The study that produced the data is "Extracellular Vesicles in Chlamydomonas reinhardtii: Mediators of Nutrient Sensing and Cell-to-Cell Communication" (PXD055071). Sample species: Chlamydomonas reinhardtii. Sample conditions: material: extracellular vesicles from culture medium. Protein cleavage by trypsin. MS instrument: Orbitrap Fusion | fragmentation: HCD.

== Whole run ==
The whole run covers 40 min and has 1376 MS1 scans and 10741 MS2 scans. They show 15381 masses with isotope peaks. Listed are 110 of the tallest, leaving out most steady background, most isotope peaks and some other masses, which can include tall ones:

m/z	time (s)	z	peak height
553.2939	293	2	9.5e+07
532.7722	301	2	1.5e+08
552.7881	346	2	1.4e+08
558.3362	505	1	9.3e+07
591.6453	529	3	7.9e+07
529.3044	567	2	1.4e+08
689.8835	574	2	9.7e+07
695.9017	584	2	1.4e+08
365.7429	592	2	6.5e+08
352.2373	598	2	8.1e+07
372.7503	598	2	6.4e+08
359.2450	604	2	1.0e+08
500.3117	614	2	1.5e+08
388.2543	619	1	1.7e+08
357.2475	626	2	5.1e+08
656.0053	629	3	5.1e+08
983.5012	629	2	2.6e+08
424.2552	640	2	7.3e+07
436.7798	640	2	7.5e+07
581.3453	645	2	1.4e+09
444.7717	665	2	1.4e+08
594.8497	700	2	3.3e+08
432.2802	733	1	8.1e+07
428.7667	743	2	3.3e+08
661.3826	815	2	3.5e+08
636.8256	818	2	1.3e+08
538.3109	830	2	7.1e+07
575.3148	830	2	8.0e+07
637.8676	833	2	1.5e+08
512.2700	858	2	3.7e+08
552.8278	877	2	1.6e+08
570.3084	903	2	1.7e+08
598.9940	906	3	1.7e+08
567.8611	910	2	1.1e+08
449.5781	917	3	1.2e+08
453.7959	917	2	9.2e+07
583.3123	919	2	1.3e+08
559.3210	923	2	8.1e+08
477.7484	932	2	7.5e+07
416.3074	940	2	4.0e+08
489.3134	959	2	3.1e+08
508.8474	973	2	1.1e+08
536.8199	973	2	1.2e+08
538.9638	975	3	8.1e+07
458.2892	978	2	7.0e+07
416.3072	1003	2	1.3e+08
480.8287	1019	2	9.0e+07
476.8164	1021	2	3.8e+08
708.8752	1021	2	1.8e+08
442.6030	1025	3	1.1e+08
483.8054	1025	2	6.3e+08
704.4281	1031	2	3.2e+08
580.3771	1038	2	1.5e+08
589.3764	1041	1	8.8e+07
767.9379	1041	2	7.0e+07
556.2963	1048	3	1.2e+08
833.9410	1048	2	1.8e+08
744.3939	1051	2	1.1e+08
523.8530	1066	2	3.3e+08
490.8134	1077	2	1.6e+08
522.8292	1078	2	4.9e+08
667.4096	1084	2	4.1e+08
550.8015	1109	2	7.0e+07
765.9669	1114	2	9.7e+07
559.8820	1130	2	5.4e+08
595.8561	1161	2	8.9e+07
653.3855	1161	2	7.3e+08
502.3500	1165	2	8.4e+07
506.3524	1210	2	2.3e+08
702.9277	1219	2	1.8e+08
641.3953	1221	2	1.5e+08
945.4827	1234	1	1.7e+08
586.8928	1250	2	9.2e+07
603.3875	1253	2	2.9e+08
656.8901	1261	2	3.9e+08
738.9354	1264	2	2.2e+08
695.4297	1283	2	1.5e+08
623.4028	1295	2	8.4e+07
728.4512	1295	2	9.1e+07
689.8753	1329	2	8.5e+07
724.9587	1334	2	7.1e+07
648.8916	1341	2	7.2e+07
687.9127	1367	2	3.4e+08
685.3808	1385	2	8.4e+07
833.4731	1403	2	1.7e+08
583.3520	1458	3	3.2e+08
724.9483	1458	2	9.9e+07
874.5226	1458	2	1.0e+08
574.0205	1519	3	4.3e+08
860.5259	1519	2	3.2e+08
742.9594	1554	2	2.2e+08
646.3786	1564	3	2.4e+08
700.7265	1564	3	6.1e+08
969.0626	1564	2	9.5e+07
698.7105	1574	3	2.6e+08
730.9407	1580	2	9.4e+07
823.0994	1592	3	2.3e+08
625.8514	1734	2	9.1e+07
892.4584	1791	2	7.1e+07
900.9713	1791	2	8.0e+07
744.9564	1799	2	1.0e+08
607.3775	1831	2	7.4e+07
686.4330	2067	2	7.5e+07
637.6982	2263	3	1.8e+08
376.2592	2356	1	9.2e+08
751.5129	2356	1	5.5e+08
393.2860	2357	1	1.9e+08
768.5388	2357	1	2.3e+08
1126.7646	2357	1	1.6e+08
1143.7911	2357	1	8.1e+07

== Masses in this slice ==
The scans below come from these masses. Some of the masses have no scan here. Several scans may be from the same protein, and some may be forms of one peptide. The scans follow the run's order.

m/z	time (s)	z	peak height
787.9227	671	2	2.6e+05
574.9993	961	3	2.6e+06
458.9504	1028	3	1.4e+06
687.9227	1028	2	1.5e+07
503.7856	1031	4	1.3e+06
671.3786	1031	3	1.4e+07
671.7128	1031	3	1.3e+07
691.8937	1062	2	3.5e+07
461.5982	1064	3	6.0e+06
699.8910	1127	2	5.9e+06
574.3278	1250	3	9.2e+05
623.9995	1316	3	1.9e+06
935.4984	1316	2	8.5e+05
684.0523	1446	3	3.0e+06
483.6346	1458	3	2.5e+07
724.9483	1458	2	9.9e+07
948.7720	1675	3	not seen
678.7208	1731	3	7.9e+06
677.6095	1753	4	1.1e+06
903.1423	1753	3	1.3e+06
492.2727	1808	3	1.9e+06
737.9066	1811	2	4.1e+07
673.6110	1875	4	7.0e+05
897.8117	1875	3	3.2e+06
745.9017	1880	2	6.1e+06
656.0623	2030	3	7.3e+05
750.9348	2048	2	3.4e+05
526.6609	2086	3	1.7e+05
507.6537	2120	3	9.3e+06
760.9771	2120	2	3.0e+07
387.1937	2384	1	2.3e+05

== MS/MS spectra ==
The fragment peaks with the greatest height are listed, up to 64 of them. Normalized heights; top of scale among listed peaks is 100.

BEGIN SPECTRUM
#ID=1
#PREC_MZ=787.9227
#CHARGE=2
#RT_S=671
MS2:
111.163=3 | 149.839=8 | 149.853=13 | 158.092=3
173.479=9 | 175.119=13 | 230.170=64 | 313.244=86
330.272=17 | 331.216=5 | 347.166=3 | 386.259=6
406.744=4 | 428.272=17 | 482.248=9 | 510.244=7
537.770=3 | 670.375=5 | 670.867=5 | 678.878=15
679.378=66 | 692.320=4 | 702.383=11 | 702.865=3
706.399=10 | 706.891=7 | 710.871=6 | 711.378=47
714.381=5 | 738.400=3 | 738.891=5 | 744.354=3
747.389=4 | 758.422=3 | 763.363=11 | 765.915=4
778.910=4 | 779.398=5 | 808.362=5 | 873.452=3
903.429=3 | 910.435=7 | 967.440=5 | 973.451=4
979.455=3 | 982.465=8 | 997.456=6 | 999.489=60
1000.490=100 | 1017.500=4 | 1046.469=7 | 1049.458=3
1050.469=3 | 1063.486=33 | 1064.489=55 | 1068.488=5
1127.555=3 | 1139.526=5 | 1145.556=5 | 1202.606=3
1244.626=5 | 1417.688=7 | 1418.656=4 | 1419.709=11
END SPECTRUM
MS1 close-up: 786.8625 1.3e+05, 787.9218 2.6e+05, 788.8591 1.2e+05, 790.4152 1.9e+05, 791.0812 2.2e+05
Interpretation: [TMT6plex]-TVQAEDNSAALAR
Probability correct: 0.70
Protein: Uncharacterized protein (CHLRE_10g418800v5, A0A2K3D8Z7), if the peptide is right
Ions assigned: 175.119 y1; 702.383 y7; 1017.500 y10; 1244.626 y12; 331.216 b1; 758.422 b5; 873.452 b6; 1145.556 b9; 158.092 y1-17; 999.489 y10-18; 1127.555 b9-18; 778.910 prec-18^2+; 779.398 prec-17^2+; 230.170 whole tag

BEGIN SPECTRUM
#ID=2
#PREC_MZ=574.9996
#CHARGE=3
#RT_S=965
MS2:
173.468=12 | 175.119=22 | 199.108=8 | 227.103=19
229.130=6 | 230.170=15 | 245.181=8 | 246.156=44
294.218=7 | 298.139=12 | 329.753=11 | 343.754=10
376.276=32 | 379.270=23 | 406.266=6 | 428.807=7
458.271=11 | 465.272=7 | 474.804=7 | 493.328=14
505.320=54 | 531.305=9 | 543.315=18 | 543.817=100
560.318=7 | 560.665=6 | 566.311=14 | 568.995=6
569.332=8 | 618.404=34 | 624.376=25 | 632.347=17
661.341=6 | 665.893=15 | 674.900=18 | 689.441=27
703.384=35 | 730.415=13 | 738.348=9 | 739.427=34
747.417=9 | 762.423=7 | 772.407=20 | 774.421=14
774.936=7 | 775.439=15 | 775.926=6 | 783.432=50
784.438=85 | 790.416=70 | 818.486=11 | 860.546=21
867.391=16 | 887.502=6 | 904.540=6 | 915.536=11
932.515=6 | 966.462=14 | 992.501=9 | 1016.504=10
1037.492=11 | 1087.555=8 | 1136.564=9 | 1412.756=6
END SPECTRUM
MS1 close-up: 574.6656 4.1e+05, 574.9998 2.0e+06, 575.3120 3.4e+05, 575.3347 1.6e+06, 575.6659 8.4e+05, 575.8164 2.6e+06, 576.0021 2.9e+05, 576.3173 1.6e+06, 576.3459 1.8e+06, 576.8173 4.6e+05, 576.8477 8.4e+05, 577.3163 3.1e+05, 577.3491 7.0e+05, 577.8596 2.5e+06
Interpretation: [TMT6plex]-K[TMT6plex]VAVEM[Dioxidation]VTEAR
Probability correct: 0.90
Protein: Ion transport domain-containing protein (CHLRE_10g434600v5, A0A2K3DA34)
Ions assigned: 175.119 y1; 246.156 y2; 738.348 y6; 867.391 y7; 966.462 y8; 1037.492 y9; 1136.564 y10; 294.218 b1^2+; 343.754 b2^2+; 379.270 b3^2+; 428.807 b4^2+; 493.328 b5^2+; 624.376 b7^2+; 674.900 b8^2+; 739.427 b9^2+; 774.936 b10^2+; 229.130 y2-17; 665.893 b8-18^2+; 730.415 b9-18^2+; 568.995 prec-18^3+; 569.332 prec-17^3+; 230.170 whole tag

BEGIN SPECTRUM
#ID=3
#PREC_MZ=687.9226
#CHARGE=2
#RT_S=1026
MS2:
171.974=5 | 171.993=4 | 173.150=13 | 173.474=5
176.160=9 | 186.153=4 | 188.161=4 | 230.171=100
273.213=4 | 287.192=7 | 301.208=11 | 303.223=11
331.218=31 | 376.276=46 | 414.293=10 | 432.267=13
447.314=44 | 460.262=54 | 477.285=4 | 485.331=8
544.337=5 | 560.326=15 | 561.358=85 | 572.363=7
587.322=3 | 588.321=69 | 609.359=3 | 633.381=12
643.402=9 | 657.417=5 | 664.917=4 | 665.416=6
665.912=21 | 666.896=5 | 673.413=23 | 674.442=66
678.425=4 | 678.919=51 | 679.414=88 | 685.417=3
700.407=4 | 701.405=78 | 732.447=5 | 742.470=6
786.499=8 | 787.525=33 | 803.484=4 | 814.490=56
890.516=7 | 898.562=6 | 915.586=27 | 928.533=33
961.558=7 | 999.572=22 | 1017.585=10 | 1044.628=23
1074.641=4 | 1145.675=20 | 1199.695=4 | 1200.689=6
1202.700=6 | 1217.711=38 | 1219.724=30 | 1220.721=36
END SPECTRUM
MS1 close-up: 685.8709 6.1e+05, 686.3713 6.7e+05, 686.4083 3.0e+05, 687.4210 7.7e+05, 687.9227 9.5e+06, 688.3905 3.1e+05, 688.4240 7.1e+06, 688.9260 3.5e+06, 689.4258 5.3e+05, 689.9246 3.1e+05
Interpretation: [TMT6plex]-AIASAVGEAK[TMT6plex]
Probability correct: 0.98
Protein: ABC transporter domain-containing protein (CHLRE_05g241350v5, A0A2K3DT81)
Ions assigned: 376.276 y1; 447.314 y2; 633.381 y4; 732.447 y5; 803.484 y6; 890.516 y7; 961.558 y8; 1074.641 y9; 301.208 b1; 414.293 b2; 485.331 b3; 572.363 b4; 643.402 b5; 742.470 b6; 928.533 b8; 999.572 b9; 273.213 a1; 678.919 prec-18^2+; 679.414 prec-17^2+; 230.171 whole tag
Probably mixed in: [TMT6plex]-TEQLINAK[TMT6plex], charge 2, m/z 687.92; its peaks: 460.262 b2; 561.358 y3; 588.321 b3; 674.442 y4; 701.405 b4; 787.525 y5; 814.490 b5; 915.586 y6; 1044.628 y7

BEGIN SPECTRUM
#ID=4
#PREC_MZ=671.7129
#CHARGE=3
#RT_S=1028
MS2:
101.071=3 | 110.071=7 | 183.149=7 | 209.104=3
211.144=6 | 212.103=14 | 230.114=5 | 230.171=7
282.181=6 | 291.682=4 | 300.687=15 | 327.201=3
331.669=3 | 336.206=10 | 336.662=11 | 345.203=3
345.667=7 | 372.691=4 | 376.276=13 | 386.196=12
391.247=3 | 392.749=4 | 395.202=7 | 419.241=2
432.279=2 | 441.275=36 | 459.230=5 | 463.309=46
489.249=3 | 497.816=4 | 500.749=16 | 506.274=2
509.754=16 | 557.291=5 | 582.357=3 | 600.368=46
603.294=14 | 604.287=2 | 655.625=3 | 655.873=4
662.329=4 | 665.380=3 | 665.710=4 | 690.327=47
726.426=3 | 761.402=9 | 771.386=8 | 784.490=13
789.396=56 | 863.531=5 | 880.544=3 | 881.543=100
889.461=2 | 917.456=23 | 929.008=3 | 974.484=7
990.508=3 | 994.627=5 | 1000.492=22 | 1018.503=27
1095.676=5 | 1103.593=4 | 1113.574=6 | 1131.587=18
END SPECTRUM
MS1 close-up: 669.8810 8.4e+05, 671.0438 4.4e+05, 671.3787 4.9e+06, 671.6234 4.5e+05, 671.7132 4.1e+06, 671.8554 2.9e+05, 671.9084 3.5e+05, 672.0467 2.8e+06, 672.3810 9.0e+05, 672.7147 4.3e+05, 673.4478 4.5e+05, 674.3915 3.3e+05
Interpretation: [TMT6plex]-DSGNSVQTLPLAHSK[TMT6plex] picked at isotope +1
Probability correct: 0.99
Protein: Ion transport domain-containing protein (CHLRE_10g434600v5, A0A2K3DA34)
Ions assigned: 376.276 y1; 463.309 y2; 600.368 y3; 300.687 y3^2+; 336.206 y4^2+; 784.490 y5; 392.749 y5^2+; 881.543 y6; 441.275 y6^2+; 994.627 y7; 497.816 y7^2+; 1095.676 y8; 489.249 b3; 603.294 b4; 690.327 b5; 789.396 b6; 917.456 b7; 1018.503 b8; 1131.587 b9; 582.357 y3-18; 291.682 y3-18^2+; 327.201 y4-18^2+; 863.531 y6-18; 771.386 b6-18; 1000.492 b8-18; 1113.574 b9-18; 662.329 a5; 761.402 a6; 889.461 a7; 990.508 a8; 1103.593 a9; 665.380 prec-18^3+; 665.710 prec-17^3+; 183.149 internal LP-28; 209.104 internal AH; 211.144 internal LP; 212.103 internal QT-18; 230.114 internal QT; 282.181 internal PLA; 419.241 internal PLAH; 506.274 internal PLAHS; 101.071 immonium Q; 110.071 immonium H; 230.171 whole tag

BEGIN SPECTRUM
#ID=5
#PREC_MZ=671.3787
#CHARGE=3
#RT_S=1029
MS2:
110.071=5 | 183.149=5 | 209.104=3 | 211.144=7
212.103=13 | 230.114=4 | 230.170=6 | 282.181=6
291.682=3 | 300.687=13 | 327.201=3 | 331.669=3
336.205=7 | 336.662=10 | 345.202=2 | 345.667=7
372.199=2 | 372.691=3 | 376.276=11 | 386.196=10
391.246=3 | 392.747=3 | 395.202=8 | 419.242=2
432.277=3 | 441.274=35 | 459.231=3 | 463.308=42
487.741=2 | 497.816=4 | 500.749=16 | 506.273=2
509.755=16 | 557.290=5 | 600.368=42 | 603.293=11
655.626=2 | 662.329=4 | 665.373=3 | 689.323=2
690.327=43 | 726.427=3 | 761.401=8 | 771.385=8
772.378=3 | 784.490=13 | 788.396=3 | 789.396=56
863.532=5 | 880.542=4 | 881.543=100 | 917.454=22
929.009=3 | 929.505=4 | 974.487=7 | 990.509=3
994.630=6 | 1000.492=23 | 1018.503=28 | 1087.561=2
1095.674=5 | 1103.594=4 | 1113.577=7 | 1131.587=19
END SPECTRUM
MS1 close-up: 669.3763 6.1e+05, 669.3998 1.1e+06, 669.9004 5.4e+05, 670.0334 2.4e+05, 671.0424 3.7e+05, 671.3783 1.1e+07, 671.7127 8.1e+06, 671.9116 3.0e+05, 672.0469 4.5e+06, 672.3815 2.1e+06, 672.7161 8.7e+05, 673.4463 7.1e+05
Interpretation: [TMT6plex]-DSGNSVQTLPLAHSK[TMT6plex]
Probability correct: 0.99
Protein: Ion transport domain-containing protein (CHLRE_10g434600v5, A0A2K3DA34)
Ions assigned: 376.276 y1; 463.308 y2; 600.368 y3; 300.687 y3^2+; 336.205 y4^2+; 784.490 y5; 392.747 y5^2+; 881.543 y6; 441.274 y6^2+; 994.630 y7; 497.816 y7^2+; 1095.674 y8; 345.202 b1; 603.293 b4; 690.327 b5; 789.396 b6; 917.454 b7; 1018.503 b8; 1131.587 b9; 291.682 y3-18^2+; 327.201 y4-18^2+; 863.532 y6-18; 771.385 b6-18; 1000.492 b8-18; 1113.577 b9-18; 662.329 a5; 761.401 a6; 990.509 a8; 1103.594 a9; 665.373 prec-18^3+; 183.149 internal LP-28; 209.104 internal AH; 211.144 internal LP; 212.103 internal QT-18; 230.114 internal QT; 282.181 internal PLA; 419.242 internal PLAH; 506.273 internal PLAHS; 110.071 immonium H; 230.170 whole tag

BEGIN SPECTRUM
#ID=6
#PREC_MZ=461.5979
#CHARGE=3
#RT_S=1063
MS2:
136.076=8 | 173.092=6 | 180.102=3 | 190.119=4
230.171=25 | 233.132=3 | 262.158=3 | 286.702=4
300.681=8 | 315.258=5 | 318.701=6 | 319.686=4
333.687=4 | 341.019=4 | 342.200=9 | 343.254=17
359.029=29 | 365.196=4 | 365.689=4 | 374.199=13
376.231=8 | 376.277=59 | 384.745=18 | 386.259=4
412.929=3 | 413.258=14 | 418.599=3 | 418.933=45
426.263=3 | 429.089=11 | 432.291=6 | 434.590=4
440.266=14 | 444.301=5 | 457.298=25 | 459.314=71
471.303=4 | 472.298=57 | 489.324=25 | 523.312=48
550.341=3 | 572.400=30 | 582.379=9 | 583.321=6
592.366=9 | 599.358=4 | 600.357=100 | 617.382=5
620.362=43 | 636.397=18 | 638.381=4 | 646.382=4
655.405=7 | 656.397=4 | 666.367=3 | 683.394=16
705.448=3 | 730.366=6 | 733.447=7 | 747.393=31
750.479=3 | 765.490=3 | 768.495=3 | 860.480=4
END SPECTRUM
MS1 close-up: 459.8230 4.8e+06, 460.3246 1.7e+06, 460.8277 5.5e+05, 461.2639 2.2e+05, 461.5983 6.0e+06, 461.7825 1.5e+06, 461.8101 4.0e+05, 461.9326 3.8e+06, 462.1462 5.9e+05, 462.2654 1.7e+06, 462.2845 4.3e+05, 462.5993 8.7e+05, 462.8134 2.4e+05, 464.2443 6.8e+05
Interpretation: [TMT6plex]-LEQM[Oxidation]LM[Oxidation]K[TMT6plex]
Probability correct: 0.99
Protein: Ion transport domain-containing protein (CHLRE_10g434600v5, A0A2K3DA34)
Ions assigned: 376.277 y1; 523.312 y2; 262.158 y2^2+; 636.397 y3; 318.701 y3^2+; 343.254 b1; 472.298 b2; 600.357 b3; 747.393 b4; 860.480 b5; 459.314 y2-64; 572.400 y3-64; 286.702 y3-64^2+; 683.394 b4-64; 730.366 b4-17; 315.258 a1; 444.301 a2; 440.266 prec-64^3+; 230.171 whole tag

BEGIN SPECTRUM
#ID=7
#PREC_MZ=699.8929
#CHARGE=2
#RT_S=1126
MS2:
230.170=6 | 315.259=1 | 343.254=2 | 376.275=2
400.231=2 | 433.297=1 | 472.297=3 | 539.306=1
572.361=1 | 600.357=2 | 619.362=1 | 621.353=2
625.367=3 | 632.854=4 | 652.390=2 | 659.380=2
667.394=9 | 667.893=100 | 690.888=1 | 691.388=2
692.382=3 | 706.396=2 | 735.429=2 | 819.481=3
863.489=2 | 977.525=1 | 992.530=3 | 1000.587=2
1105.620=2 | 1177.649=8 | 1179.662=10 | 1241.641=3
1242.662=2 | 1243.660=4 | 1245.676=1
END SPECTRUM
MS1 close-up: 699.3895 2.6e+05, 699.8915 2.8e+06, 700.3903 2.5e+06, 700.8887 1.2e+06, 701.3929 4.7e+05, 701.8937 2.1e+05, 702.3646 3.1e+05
Interpretation: [TMT6plex]-LEQM[Oxidation]LM[Dioxidation]K[TMT6plex]
Probability correct: 0.40
Protein: Ion transport domain-containing protein (CHLRE_10g434600v5, A0A2K3DA34), if the peptide is right
Ions assigned: 376.275 y1; 539.306 y2; 652.390 y3; 343.254 b1; 472.297 b2; 600.357 b3; 735.429 y4-64; 863.489 y5-64; 992.530 y6-64; 315.259 a1; 572.361 a3; 667.893 prec-64^2+; 690.888 prec-18^2+; 230.170 whole tag; 691.388 prec-18^2+ isotope

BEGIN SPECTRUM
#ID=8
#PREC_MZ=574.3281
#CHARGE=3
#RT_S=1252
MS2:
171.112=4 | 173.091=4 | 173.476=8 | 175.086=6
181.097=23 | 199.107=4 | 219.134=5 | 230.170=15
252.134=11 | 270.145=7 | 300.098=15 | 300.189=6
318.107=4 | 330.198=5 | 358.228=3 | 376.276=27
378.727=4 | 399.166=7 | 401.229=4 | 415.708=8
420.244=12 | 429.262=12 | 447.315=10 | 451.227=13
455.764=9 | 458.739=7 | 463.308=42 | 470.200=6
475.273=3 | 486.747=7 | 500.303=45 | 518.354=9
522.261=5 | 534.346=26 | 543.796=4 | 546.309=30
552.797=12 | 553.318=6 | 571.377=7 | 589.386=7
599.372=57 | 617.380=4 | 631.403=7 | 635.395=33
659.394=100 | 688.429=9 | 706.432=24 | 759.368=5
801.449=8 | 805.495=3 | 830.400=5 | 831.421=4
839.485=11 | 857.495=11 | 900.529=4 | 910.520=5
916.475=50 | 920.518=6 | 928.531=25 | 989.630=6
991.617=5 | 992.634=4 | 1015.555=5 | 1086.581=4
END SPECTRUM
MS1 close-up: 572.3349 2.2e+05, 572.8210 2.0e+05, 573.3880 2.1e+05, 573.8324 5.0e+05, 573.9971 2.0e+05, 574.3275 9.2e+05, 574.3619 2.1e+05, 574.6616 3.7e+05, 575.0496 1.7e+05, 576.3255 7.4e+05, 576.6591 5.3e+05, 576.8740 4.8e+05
Interpretation: [TMT6plex]-QAAVW[Oxidation]DVATASK[TMT6plex]
Probability correct: 0.90
Protein: Ion transport domain-containing protein (CHLRE_10g434600v5, A0A2K3DA34)
Ions assigned: 376.276 y1; 463.308 y2; 534.346 y3; 635.395 y4; 706.432 y5; 805.495 y6; 920.518 y7; 358.228 b1; 429.262 b2; 500.303 b3; 599.372 b4; 801.449 b5; 916.475 b6; 1015.555 b7; 1086.581 b8; 617.380 y4-18; 688.429 y5-18; 552.797 y8-18^2+; 571.377 a4; 171.112 internal AV; 173.091 internal AT; 318.107 internal W[Oxidation]D; 230.170 whole tag

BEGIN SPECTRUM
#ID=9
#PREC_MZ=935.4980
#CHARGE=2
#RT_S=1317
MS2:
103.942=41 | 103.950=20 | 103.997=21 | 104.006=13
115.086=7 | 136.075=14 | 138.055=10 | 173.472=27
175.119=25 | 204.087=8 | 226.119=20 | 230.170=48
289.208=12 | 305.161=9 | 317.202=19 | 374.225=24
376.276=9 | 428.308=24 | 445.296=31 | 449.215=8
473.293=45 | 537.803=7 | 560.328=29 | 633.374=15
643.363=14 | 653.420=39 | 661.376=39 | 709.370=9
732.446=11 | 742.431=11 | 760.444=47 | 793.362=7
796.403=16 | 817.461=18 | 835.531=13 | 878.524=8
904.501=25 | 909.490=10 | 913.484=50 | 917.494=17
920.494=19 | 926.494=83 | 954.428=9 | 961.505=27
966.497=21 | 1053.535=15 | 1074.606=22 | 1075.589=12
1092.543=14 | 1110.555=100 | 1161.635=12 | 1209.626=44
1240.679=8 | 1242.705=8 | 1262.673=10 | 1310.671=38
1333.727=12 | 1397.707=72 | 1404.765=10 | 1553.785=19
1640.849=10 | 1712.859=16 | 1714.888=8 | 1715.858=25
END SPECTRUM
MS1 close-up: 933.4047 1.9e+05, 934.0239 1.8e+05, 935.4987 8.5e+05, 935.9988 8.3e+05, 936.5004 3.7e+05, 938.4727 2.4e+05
Interpretation: [TMT6plex]-SGVSTVGSGLSTAASGFR
Probability correct: 0.99
Protein: ABC transporter domain-containing protein (CHLRE_05g241350v5, A0A2K3DT81)
Ions assigned: 175.119 y1; 709.370 y7; 796.403 y8; 909.490 y9; 966.497 y10; 1053.535 y11; 1110.555 y12; 1209.626 y13; 1310.671 y14; 1397.707 y15; 1553.785 y17; 317.202 b1; 374.225 b2; 473.293 b3; 560.328 b4; 661.376 b5; 760.444 b6; 817.461 b7; 904.501 b8; 961.505 b9; 1074.606 b10; 1161.635 b11; 1262.673 b12; 1333.727 b13; 1404.765 b14; 305.161 y2-17; 449.215 y4-17; 1092.543 y12-18; 643.363 b5-18; 742.431 b6-18; 289.208 a1; 445.296 a3; 633.374 a5; 732.446 a6; 926.494 prec-18^2+; 230.170 whole tag

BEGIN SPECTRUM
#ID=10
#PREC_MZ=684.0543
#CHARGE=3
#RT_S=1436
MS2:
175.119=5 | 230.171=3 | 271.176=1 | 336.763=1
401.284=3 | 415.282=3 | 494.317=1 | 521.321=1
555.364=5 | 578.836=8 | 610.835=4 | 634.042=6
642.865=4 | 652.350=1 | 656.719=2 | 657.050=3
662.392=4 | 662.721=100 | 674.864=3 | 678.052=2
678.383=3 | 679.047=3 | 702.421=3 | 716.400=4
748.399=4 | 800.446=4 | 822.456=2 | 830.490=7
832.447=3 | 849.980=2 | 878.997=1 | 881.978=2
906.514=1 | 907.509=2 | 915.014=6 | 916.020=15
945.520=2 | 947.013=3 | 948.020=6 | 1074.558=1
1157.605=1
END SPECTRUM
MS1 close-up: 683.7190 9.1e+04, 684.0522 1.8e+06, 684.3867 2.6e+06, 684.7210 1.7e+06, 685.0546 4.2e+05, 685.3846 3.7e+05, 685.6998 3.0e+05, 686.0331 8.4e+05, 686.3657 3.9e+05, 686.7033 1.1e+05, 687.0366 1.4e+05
Interpretation: [TMT6plex]-LK[TMT6plex]EM[Oxidation]EDQFPAVIR
Probability correct: 0.99
Protein: Ion transport domain-containing protein (CHLRE_10g434600v5, A0A2K3DA34)
Ions assigned: 175.119 y1; 555.364 y5; 830.490 y7; 945.520 y8; 1074.558 y9; 415.282 b3^2+; 610.835 b6^2+; 674.864 b7^2+; 748.399 b8^2+; 832.447 b10^2+; 881.978 b11^2+; 271.176 y2-17; 1157.605 y10-64; 662.721 prec-64^3+; 678.052 prec-18^3+; 678.383 prec-17^3+; 230.171 whole tag

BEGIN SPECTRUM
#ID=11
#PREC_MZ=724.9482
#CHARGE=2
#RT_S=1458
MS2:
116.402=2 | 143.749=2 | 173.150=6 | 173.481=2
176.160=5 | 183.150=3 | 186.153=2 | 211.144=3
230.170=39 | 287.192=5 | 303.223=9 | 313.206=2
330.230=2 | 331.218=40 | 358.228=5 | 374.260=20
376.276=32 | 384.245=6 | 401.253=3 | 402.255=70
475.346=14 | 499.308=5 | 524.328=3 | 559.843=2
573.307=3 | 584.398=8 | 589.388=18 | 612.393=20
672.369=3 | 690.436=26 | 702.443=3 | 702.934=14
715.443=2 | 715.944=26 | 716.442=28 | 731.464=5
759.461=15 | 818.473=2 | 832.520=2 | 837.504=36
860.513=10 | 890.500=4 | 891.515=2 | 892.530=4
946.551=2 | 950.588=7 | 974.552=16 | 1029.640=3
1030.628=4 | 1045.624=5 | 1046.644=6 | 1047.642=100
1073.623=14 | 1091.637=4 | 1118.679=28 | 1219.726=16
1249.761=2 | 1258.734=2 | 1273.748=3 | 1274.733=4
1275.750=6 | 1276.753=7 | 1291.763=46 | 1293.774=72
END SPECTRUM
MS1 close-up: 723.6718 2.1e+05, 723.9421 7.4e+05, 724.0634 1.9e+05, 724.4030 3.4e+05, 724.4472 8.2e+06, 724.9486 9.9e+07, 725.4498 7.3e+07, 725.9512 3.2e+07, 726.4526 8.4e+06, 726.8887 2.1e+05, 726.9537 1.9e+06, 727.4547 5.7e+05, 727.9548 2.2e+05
Interpretation: [TMT6plex]-TAPIFTNVK[TMT6plex]
Probability correct: 0.99
Protein: Ion transport domain-containing protein (CHLRE_10g434600v5, A0A2K3DA34)
Ions assigned: 376.276 y1; 475.346 y2; 589.388 y3; 690.436 y4; 837.504 y5; 950.588 y6; 1047.642 y7; 524.328 y7^2+; 1118.679 y8; 559.843 y8^2+; 331.218 b1; 402.255 b2; 499.308 b3; 612.393 b4; 759.461 b5; 860.513 b6; 974.552 b7; 1073.623 b8; 1029.640 y7-18; 384.245 b2-18; 303.223 a1; 374.260 a2; 584.398 a4; 731.464 a5; 832.520 a6; 946.551 a7; 1045.624 a8; 715.944 prec-18^2+; 716.442 prec-17^2+; 183.150 internal PI-28; 211.144 internal PI; 573.307 internal PIFTN; 672.369 internal PIFTNV; 230.170 whole tag

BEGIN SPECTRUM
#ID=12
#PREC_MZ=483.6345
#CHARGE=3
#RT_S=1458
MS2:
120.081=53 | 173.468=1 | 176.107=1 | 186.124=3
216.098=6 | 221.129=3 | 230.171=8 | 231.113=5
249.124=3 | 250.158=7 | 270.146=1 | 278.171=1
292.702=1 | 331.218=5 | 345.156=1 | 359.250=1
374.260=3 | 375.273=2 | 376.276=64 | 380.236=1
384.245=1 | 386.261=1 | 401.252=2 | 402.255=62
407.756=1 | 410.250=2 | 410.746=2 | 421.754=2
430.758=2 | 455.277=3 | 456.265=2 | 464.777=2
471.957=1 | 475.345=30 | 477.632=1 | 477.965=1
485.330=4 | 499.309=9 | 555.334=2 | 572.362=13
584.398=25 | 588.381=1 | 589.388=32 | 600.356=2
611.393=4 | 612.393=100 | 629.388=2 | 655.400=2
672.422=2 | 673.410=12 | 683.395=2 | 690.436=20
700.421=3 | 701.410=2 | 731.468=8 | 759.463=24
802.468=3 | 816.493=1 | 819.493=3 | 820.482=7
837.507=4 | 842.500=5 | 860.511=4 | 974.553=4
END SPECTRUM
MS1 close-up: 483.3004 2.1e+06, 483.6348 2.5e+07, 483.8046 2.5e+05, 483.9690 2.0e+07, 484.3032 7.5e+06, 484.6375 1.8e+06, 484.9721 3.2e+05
Same neutral mass as scan 11, in a different charge state and at about the same time. Shared peaks include scan 11's b5, b6, b7, y1, y2, y3, y4 and y5.
Interpretation: [TMT6plex]-TAPIFTNVK[TMT6plex]
Probability correct: 0.99
Protein: Ion transport domain-containing protein (CHLRE_10g434600v5, A0A2K3DA34)
Ions assigned: 376.276 y1; 475.345 y2; 589.388 y3; 690.436 y4; 837.507 y5; 331.218 b1; 402.255 b2; 499.309 b3; 612.393 b4; 759.463 b5; 860.511 b6; 974.553 b7; 359.250 y1-17; 572.362 y3-17; 672.422 y4-18; 673.410 y4-17; 819.493 y5-18; 820.482 y5-17; 410.250 y5-18^2+; 410.746 y5-17^2+; 384.245 b2-18; 842.500 b6-18; 374.260 a2; 584.398 a4; 731.468 a5; 477.632 prec-18^3+; 216.098 internal TN; 221.129 internal FT-28; 231.113 internal FT-18; 249.124 internal FT; 120.081 immonium F; 230.171 whole tag; 477.965 prec-18^3+ isotope

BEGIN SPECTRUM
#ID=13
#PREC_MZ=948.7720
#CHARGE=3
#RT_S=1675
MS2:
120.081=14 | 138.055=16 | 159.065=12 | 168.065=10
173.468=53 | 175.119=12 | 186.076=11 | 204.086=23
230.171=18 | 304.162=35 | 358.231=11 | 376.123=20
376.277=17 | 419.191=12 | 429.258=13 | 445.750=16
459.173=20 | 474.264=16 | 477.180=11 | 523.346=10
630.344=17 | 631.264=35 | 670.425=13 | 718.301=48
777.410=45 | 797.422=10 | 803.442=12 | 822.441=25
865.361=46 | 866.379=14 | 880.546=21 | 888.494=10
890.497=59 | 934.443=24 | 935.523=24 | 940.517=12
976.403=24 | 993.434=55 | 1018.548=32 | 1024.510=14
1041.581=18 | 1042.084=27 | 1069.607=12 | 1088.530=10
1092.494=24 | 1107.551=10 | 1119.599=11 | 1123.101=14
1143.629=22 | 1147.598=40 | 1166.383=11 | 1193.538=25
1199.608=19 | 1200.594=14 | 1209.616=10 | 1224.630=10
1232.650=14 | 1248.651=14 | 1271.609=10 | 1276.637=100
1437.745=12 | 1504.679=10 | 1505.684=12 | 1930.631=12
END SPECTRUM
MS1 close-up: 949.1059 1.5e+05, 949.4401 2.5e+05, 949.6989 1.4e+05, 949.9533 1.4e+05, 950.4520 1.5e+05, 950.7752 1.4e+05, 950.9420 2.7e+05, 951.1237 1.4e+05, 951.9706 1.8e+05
Interpretation: [TMT6plex]-QANSFLGAEEPMM[Oxidation]TVQFSPDDER
Probability correct: 0.50
Close rivals: [TMT6plex]-QANSFLGAEEPM[Oxidation]MTVQFSPDDER, probability 0.50
Protein: Ion transport domain-containing protein (CHLRE_10g434600v5, A0A2K3DA34)
Ions assigned, taking the likeliest candidate: 175.119 y1; 304.162 y2; 419.191 y3; 631.264 y5; 718.301 y6; 865.361 y7; 993.434 y8; 1092.494 y9; 1193.538 y10; 358.231 b1; 429.258 b2; 630.344 b4; 777.410 b5; 890.497 b6; 1018.548 b8; 1147.598 b9; 1276.637 b10; 976.403 y8-17; 1504.679 y13-64; 1119.599 a9; 1248.651 a10; 477.180 internal PMM[Oxidation]T; 120.081 immonium F; 230.171 whole tag; 1505.684 y13-64 isotope

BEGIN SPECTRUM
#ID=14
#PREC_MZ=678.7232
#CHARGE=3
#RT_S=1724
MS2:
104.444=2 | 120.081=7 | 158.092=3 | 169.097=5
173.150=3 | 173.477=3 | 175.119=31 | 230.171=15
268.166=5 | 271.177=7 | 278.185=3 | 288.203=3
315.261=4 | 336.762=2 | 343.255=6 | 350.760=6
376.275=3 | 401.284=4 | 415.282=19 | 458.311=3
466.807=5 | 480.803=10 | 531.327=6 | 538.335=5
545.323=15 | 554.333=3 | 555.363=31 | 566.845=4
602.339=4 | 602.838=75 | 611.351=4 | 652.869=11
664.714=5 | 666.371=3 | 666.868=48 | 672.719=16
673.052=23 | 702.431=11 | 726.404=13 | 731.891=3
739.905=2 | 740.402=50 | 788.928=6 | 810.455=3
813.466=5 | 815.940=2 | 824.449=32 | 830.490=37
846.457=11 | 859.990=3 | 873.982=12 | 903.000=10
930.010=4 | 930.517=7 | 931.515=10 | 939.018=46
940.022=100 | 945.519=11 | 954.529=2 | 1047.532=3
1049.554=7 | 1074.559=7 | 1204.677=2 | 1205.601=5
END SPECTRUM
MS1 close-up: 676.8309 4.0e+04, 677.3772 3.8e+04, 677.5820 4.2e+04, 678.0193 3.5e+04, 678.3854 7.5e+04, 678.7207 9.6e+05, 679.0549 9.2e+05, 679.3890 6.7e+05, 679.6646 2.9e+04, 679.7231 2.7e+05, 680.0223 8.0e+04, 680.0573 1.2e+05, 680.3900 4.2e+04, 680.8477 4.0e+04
Compared with scan 10, the neutral mass is about 15.99 Da lighter. The peaks in common include that scan's b3^2+, y1, y5, y7, y8 and y9. Moved by the same mass, divided by the ion's charge: that scan's b6^2+ to 602.838, b7^2+ to 666.868, b8^2+ to 740.402, b10^2+ to 824.449, b11^2+ to 873.982.
Interpretation: [TMT6plex]-LK[TMT6plex]EMEDQFPAVIR
Probability correct: 0.99
Protein: Ion transport domain-containing protein (CHLRE_10g434600v5, A0A2K3DA34)
Ions assigned: 175.119 y1; 288.203 y2; 458.311 y4; 555.363 y5; 278.185 y5^2+; 702.431 y6; 830.490 y7; 945.519 y8; 1074.559 y9; 1205.601 y10; 846.457 y12^2+; 343.255 b1; 350.760 b2^2+; 415.282 b3^2+; 480.803 b4^2+; 545.323 b5^2+; 1204.677 b6; 602.838 b6^2+; 666.868 b7^2+; 740.402 b8^2+; 788.928 b9^2+; 824.449 b10^2+; 873.982 b11^2+; 930.517 b12^2+; 158.092 y1-17; 271.177 y2-17; 538.335 y5-17; 813.466 y7-17; 731.891 b8-17^2+; 815.940 b10-17^2+; 315.261 a1; 672.719 prec-18^3+; 673.052 prec-17^3+; 169.097 internal PA; 268.166 internal PAV; 120.081 immonium F; 230.171 whole tag

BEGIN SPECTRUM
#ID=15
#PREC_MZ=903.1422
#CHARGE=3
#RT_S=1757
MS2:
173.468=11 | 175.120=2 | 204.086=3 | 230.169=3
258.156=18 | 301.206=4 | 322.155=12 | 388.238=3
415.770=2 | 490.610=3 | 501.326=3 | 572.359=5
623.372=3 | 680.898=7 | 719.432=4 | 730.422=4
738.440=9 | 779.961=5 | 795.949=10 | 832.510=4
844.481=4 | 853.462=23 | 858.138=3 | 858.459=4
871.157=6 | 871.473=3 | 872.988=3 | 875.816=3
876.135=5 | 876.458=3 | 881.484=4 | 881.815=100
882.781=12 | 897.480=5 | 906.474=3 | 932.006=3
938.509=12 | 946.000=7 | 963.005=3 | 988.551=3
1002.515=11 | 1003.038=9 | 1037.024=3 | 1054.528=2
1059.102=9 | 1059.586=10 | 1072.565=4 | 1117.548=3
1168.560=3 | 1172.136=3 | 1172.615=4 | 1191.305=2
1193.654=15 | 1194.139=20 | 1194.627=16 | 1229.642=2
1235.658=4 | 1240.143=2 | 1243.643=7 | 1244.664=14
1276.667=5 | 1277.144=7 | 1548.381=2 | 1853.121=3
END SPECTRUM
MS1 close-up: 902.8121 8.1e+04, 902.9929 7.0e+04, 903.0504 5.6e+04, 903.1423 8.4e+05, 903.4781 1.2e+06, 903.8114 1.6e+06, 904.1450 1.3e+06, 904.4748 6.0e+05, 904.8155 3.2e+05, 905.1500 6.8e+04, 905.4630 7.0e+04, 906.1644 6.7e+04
Interpretation: [TMT6plex]-ASLAFLGGGK[TMT6plex]DDDGQLLGPDM[Oxidation]R
Probability correct: 0.99
Protein: Ion transport domain-containing protein (CHLRE_10g434600v5, A0A2K3DA34)
Ions assigned: 175.120 y1; 322.155 y2; 1002.515 y9; 1117.548 y10; 301.206 b1; 388.238 b2; 501.326 b3; 572.359 b4; 719.432 b5; 832.510 b6; 738.440 b11^2+; 795.949 b12^2+; 853.462 b13^2+; 946.000 b15^2+; 1059.102 b17^2+; 1193.654 b20^2+; 258.156 y2-64; 881.484 y8-64; 938.509 y9-64; 1168.560 y11-64; 881.815 prec-64^3+; 897.480 prec-17^3+; 230.169 whole tag

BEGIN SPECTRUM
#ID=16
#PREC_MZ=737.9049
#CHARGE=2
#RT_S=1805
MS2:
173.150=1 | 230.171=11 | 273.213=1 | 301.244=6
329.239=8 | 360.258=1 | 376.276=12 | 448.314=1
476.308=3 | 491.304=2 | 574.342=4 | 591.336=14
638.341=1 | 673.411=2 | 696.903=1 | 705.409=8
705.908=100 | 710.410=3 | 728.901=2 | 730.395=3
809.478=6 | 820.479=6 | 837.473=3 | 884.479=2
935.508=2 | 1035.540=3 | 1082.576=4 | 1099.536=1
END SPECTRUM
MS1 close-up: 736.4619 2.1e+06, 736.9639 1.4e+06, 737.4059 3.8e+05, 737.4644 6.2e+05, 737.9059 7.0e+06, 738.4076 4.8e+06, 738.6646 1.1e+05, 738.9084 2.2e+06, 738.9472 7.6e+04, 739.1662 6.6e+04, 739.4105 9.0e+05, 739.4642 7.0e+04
Interpretation: [TMT6plex]-VFDFVM[Oxidation]DK[TMT6plex]
Probability correct: 0.99
Protein: Ion transport domain-containing protein (CHLRE_10g434600v5, A0A2K3DA34)
Ions assigned: 376.276 y1; 491.304 y2; 638.341 y3; 884.479 y5; 329.239 b1; 476.308 b2; 591.336 b3; 837.473 b5; 1099.536 b7; 574.342 y3-64; 673.411 y4-64; 820.479 y5-64; 935.508 y6-64; 1082.576 y7-64; 1035.540 b7-64; 301.244 a1; 448.314 a2; 809.478 a5; 705.908 prec-64^2+; 728.901 prec-18^2+; 230.171 whole tag

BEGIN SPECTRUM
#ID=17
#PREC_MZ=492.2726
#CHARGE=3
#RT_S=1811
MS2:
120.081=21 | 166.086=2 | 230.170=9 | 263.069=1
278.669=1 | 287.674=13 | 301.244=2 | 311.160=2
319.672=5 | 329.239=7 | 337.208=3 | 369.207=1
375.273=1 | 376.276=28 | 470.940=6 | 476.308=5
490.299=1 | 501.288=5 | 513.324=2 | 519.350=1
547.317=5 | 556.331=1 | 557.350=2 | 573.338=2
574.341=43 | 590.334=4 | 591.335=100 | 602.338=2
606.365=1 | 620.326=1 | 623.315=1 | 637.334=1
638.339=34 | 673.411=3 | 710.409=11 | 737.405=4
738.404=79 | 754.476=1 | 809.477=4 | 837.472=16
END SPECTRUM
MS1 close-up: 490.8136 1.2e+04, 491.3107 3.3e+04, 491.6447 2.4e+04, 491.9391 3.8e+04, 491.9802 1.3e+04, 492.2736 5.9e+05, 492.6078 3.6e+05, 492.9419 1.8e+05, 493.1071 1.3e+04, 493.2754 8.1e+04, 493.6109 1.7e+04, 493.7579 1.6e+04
The same neutral mass as scan 16, in a different charge state and at about the same time. Recurring here: scan 16's b1, b2, b3, b5, y1 and y3.
Interpretation: [TMT6plex]-VFDFVM[Oxidation]DK[TMT6plex]
Probability correct: 0.99
Protein: Ion transport domain-containing protein (CHLRE_10g434600v5, A0A2K3DA34)
Ions assigned: 376.276 y1; 638.339 y3; 319.672 y3^2+; 737.405 y4; 369.207 y4^2+; 329.239 b1; 476.308 b2; 591.335 b3; 738.404 b4; 837.472 b5; 574.341 y3-64; 620.326 y3-18; 287.674 y3-64^2+; 311.160 y3-17^2+; 673.411 y4-64; 337.208 y4-64^2+; 301.244 a1; 710.409 a4; 809.477 a5; 470.940 prec-64^3+; 263.069 internal M[Oxidation]D; 120.081 immonium F; 230.170 whole tag

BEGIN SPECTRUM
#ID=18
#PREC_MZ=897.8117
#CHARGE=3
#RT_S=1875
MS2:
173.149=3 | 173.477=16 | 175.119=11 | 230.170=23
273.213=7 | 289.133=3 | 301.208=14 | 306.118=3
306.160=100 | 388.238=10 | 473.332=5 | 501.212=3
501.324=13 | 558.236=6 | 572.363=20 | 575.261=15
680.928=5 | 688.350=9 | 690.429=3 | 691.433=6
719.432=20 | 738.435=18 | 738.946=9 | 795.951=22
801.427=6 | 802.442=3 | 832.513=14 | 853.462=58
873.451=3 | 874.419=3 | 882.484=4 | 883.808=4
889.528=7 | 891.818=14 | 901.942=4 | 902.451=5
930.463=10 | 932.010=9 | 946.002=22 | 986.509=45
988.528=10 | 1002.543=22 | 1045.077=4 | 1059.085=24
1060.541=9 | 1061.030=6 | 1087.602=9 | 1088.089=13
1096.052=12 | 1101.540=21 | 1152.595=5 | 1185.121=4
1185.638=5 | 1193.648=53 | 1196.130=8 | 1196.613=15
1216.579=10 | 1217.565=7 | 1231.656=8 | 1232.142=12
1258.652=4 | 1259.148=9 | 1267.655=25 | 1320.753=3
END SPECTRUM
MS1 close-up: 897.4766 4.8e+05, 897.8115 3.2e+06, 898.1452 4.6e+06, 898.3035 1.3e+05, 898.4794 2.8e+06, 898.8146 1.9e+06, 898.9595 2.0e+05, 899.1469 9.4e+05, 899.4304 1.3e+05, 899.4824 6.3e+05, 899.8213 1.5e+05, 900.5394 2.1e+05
Compared with scan 15, this peptide measures about 15.99 Da lighter. The peaks in common include that scan's b6, b11^2+, b12^2+, b13^2+, b15^2+, b17^2+, b20^2+ and y1. Moved by the same mass: scan 15's y2 to 306.160, y9 to 986.509, y10 to 1101.540.
Interpretation: [TMT6plex]-ASLAFLGGGK[TMT6plex]DDDGQLLGPDMR
Probability correct: 0.99
Protein: Ion transport domain-containing protein (CHLRE_10g434600v5, A0A2K3DA34)
Ions assigned: 175.119 y1; 306.160 y2; 575.261 y5; 688.350 y6; 801.427 y7; 986.509 y9; 1101.540 y10; 1216.579 y11; 873.451 y14^2+; 901.942 y15^2+; 930.463 y16^2+; 1060.541 y18^2+; 1096.052 y19^2+; 1152.595 y20^2+; 1196.130 y21^2+; 301.208 b1; 388.238 b2; 501.324 b3; 572.363 b4; 719.432 b5; 832.513 b6; 889.528 b7; 680.928 b10^2+; 738.435 b11^2+; 795.951 b12^2+; 853.462 b13^2+; 946.002 b15^2+; 1002.543 b16^2+; 1059.085 b17^2+; 1087.602 b18^2+; 1193.648 b20^2+; 1259.148 b21^2+; 289.133 y2-17; 501.212 y4-17; 558.236 y5-17; 1185.121 b20-17^2+; 273.213 a1; 473.332 a3; 691.433 a5; 891.818 prec-18^3+; 230.170 whole tag; 902.451 y15^2+ isotope

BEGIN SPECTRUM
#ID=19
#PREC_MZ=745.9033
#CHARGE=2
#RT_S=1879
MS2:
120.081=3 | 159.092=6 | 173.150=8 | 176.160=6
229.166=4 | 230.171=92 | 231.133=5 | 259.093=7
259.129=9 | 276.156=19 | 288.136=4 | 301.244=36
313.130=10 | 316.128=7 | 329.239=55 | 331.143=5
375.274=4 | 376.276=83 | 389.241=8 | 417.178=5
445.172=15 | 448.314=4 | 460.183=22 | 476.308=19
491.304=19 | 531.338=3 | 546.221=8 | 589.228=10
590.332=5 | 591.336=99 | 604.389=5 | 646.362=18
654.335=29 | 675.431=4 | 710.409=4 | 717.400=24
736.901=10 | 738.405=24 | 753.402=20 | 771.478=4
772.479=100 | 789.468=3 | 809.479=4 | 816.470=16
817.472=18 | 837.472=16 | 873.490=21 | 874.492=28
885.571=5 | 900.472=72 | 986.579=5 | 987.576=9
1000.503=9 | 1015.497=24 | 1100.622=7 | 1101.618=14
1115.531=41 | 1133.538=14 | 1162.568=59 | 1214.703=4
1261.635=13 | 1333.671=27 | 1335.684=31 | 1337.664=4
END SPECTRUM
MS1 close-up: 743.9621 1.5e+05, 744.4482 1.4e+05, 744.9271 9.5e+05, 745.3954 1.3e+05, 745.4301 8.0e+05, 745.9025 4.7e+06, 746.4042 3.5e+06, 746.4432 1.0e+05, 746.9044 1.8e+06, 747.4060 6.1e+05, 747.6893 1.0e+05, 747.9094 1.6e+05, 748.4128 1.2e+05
Against scan 17, this peptide measures about 16.00 Da heavier. Recurring here: that scan's b1, b2, b3, b4, b5 and y1. Shifted by that mass: scan 17's y3 to 654.335, y4 to 753.402.
Interpretation: [TMT6plex]-VFDFVM[Dioxidation]DK[TMT6plex]
Probability correct: 0.90
Protein: Ion transport domain-containing protein (CHLRE_10g434600v5, A0A2K3DA34)
Ions assigned: 376.276 y1; 491.304 y2; 654.335 y3; 753.402 y4; 900.472 y5; 1015.497 y6; 1162.568 y7; 329.239 b1; 476.308 b2; 591.336 b3; 738.405 b4; 837.472 b5; 1000.503 b6; 1115.531 b7; 301.244 a1; 448.314 a2; 710.409 a4; 809.479 a5; 736.901 prec-18^2+; 120.081 immonium F; 230.171 whole tag

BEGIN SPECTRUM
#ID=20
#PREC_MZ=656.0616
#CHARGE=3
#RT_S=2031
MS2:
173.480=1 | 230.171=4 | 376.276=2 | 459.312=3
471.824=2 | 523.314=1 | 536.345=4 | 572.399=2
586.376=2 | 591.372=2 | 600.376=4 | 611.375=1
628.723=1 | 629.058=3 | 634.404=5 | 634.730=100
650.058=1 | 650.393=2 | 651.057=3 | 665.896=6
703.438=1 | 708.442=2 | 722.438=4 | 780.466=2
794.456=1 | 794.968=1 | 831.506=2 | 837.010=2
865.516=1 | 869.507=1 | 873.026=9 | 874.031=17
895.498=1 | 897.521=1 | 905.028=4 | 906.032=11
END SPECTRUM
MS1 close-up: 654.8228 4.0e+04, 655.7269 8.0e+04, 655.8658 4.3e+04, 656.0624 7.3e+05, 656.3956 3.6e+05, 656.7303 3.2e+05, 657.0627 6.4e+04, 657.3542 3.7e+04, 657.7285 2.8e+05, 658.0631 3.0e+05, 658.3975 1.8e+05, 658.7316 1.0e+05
Interpretation: [TMT6plex]-LEK[TMT6plex]LEQMLM[Oxidation]K[TMT6plex]
Probability correct: 0.90
Protein: Ion transport domain-containing protein (CHLRE_10g434600v5, A0A2K3DA34)
Ions assigned: 376.276 y1; 523.314 y2; 895.498 y5; 471.824 b4^2+; 536.345 b5^2+; 600.376 b6^2+; 665.896 b7^2+; 722.438 b8^2+; 459.312 y2-64; 572.399 y3-64; 703.438 y4-64; 591.372 b6-18^2+; 634.730 prec-64^3+; 650.058 prec-18^3+; 650.393 prec-17^3+; 230.171 whole tag

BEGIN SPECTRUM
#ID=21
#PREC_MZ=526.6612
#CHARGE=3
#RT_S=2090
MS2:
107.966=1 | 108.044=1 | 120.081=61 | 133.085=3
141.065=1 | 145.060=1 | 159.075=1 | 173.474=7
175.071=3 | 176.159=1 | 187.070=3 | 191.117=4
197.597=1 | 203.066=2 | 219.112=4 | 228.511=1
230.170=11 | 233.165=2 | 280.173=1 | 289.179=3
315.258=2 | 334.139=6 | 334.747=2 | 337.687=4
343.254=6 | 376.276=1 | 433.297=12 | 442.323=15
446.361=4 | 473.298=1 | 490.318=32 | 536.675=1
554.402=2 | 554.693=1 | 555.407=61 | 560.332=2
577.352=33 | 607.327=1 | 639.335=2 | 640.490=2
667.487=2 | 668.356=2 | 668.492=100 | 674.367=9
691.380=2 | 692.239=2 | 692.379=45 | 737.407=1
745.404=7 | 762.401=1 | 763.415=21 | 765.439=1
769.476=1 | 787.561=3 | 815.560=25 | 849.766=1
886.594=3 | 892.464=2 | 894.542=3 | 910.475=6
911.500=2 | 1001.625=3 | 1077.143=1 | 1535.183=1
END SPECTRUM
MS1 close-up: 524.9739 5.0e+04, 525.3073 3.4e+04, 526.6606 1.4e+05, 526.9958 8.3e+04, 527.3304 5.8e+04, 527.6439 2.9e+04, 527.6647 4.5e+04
Interpretation: unidentified

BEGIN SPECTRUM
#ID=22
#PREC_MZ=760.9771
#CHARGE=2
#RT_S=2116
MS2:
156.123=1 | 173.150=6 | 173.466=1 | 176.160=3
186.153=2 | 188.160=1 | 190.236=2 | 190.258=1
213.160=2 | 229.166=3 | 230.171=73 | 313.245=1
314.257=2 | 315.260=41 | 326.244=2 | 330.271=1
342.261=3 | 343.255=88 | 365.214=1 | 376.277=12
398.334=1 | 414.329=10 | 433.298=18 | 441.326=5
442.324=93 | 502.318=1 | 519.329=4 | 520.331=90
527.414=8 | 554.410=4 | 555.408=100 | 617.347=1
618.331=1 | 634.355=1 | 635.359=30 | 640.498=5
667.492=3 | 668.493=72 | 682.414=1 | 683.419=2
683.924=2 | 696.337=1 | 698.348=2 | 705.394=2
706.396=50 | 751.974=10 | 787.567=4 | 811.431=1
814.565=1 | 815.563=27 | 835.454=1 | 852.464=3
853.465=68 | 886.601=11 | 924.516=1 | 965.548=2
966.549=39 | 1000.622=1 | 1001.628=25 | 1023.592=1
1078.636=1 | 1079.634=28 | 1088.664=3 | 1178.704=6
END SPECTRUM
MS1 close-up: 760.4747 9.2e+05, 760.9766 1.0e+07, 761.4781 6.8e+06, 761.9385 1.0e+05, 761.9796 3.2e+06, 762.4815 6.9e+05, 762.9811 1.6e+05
Interpretation: [TMT6plex]-IVLLFADSGK[TMT6plex]
Probability correct: 0.99
Protein: Ion transport domain-containing protein (CHLRE_10g434600v5, A0A2K3DA34)
Ions assigned: 376.277 y1; 433.298 y2; 520.331 y3; 635.359 y4; 706.396 y5; 853.465 y6; 966.549 y7; 1079.634 y8; 1178.704 y9; 343.255 b1; 442.324 b2; 555.408 b3; 668.493 b4; 815.563 b5; 886.601 b6; 1001.628 b7; 1088.664 b8; 502.318 y3-18; 617.347 y4-18; 618.331 y4-17; 835.454 y6-18; 315.260 a1; 414.329 a2; 527.414 a3; 640.498 a4; 787.567 a5; 751.974 prec-18^2+; 213.160 internal VL; 326.244 internal VLL; 230.171 whole tag

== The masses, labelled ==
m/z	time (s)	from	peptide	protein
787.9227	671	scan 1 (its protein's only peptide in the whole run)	[TMT6plex]-TVQAEDNSAALAR (uncertain)	Uncharacterized protein (A0A2K3D8Z7), if the peptide is right (rests on one peptide)
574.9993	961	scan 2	[TMT6plex]-K[TMT6plex]VAVEM[Dioxidation]VTEAR	Ion transport domain-containing protein (A0A2K3DA34)
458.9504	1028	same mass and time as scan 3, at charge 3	[TMT6plex]-AIASAVGEAK[TMT6plex]	ABC transporter domain-containing protein (A0A2K3DT81)
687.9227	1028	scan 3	[TMT6plex]-AIASAVGEAK[TMT6plex]	ABC transporter domain-containing protein (A0A2K3DT81)
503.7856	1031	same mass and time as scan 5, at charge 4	[TMT6plex]-DSGNSVQTLPLAHSK[TMT6plex]	Ion transport domain-containing protein (A0A2K3DA34)
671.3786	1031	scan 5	[TMT6plex]-DSGNSVQTLPLAHSK[TMT6plex]	Ion transport domain-containing protein (A0A2K3DA34)
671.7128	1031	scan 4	[TMT6plex]-DSGNSVQTLPLAHSK[TMT6plex] picked at isotope +1	Ion transport domain-containing protein (A0A2K3DA34)
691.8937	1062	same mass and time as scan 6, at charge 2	[TMT6plex]-LEQM[Oxidation]LM[Oxidation]K[TMT6plex]	Ion transport domain-containing protein (A0A2K3DA34)
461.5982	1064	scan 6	[TMT6plex]-LEQM[Oxidation]LM[Oxidation]K[TMT6plex]	Ion transport domain-containing protein (A0A2K3DA34)
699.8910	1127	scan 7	[TMT6plex]-LEQM[Oxidation]LM[Dioxidation]K[TMT6plex] (only a guess)	Ion transport domain-containing protein (A0A2K3DA34), if the peptide is right
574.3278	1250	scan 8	[TMT6plex]-QAAVW[Oxidation]DVATASK[TMT6plex]	Ion transport domain-containing protein (A0A2K3DA34)
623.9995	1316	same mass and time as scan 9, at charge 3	[TMT6plex]-SGVSTVGSGLSTAASGFR	ABC transporter domain-containing protein (A0A2K3DT81)
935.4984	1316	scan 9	[TMT6plex]-SGVSTVGSGLSTAASGFR	ABC transporter domain-containing protein (A0A2K3DT81)
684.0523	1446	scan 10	[TMT6plex]-LK[TMT6plex]EM[Oxidation]EDQFPAVIR	Ion transport domain-containing protein (A0A2K3DA34)
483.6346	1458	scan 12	[TMT6plex]-TAPIFTNVK[TMT6plex]	Ion transport domain-containing protein (A0A2K3DA34)
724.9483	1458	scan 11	[TMT6plex]-TAPIFTNVK[TMT6plex]	Ion transport domain-containing protein (A0A2K3DA34)
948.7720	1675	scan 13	[TMT6plex]-QANSFLGAEEPMM[Oxidation]TVQFSPDDER (site uncertain)	Ion transport domain-containing protein (A0A2K3DA34)
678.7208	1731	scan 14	[TMT6plex]-LK[TMT6plex]EMEDQFPAVIR	Ion transport domain-containing protein (A0A2K3DA34)
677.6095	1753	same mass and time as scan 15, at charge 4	[TMT6plex]-ASLAFLGGGK[TMT6plex]DDDGQLLGPDM[Oxidation]R	Ion transport domain-containing protein (A0A2K3DA34)
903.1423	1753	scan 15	[TMT6plex]-ASLAFLGGGK[TMT6plex]DDDGQLLGPDM[Oxidation]R	Ion transport domain-containing protein (A0A2K3DA34)
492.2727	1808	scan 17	[TMT6plex]-VFDFVM[Oxidation]DK[TMT6plex]	Ion transport domain-containing protein (A0A2K3DA34)
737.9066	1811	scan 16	[TMT6plex]-VFDFVM[Oxidation]DK[TMT6plex]	Ion transport domain-containing protein (A0A2K3DA34)
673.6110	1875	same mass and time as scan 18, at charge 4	[TMT6plex]-ASLAFLGGGK[TMT6plex]DDDGQLLGPDMR	Ion transport domain-containing protein (A0A2K3DA34)
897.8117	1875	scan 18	[TMT6plex]-ASLAFLGGGK[TMT6plex]DDDGQLLGPDMR	Ion transport domain-containing protein (A0A2K3DA34)
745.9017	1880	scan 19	[TMT6plex]-VFDFVM[Dioxidation]DK[TMT6plex]	Ion transport domain-containing protein (A0A2K3DA34)
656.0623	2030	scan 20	[TMT6plex]-LEK[TMT6plex]LEQMLM[Oxidation]K[TMT6plex]	Ion transport domain-containing protein (A0A2K3DA34)
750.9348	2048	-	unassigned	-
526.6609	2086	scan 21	unassigned	-
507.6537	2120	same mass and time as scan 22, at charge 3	[TMT6plex]-IVLLFADSGK[TMT6plex]	Ion transport domain-containing protein (A0A2K3DA34)
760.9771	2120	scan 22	[TMT6plex]-IVLLFADSGK[TMT6plex]	Ion transport domain-containing protein (A0A2K3DA34)
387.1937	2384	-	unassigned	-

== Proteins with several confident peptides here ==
- Scans 2, 4, 5, 6, 8, 10, 11, 12, 13, 14, 15, 16, 17, 18, 19, 20 and 22: 11 peptides of Ion transport domain-containing protein (CHLRE_10g434600v5, A0A2K3DA34). These scans cover residues 465-497, 633-644, 647-654, 849-863, 1167-1188, 1211-1221, 1313-1321, 1703-1712 and 1773-1785 of its 1857 residues. Scan 7 may belong here too.
- Scans 3 and 9: 2 peptides of ABC transporter domain-containing protein (CHLRE_05g241350v5, A0A2K3DT81). These scans cover residues 917-926 and 1471-1488 of its 1571 residues.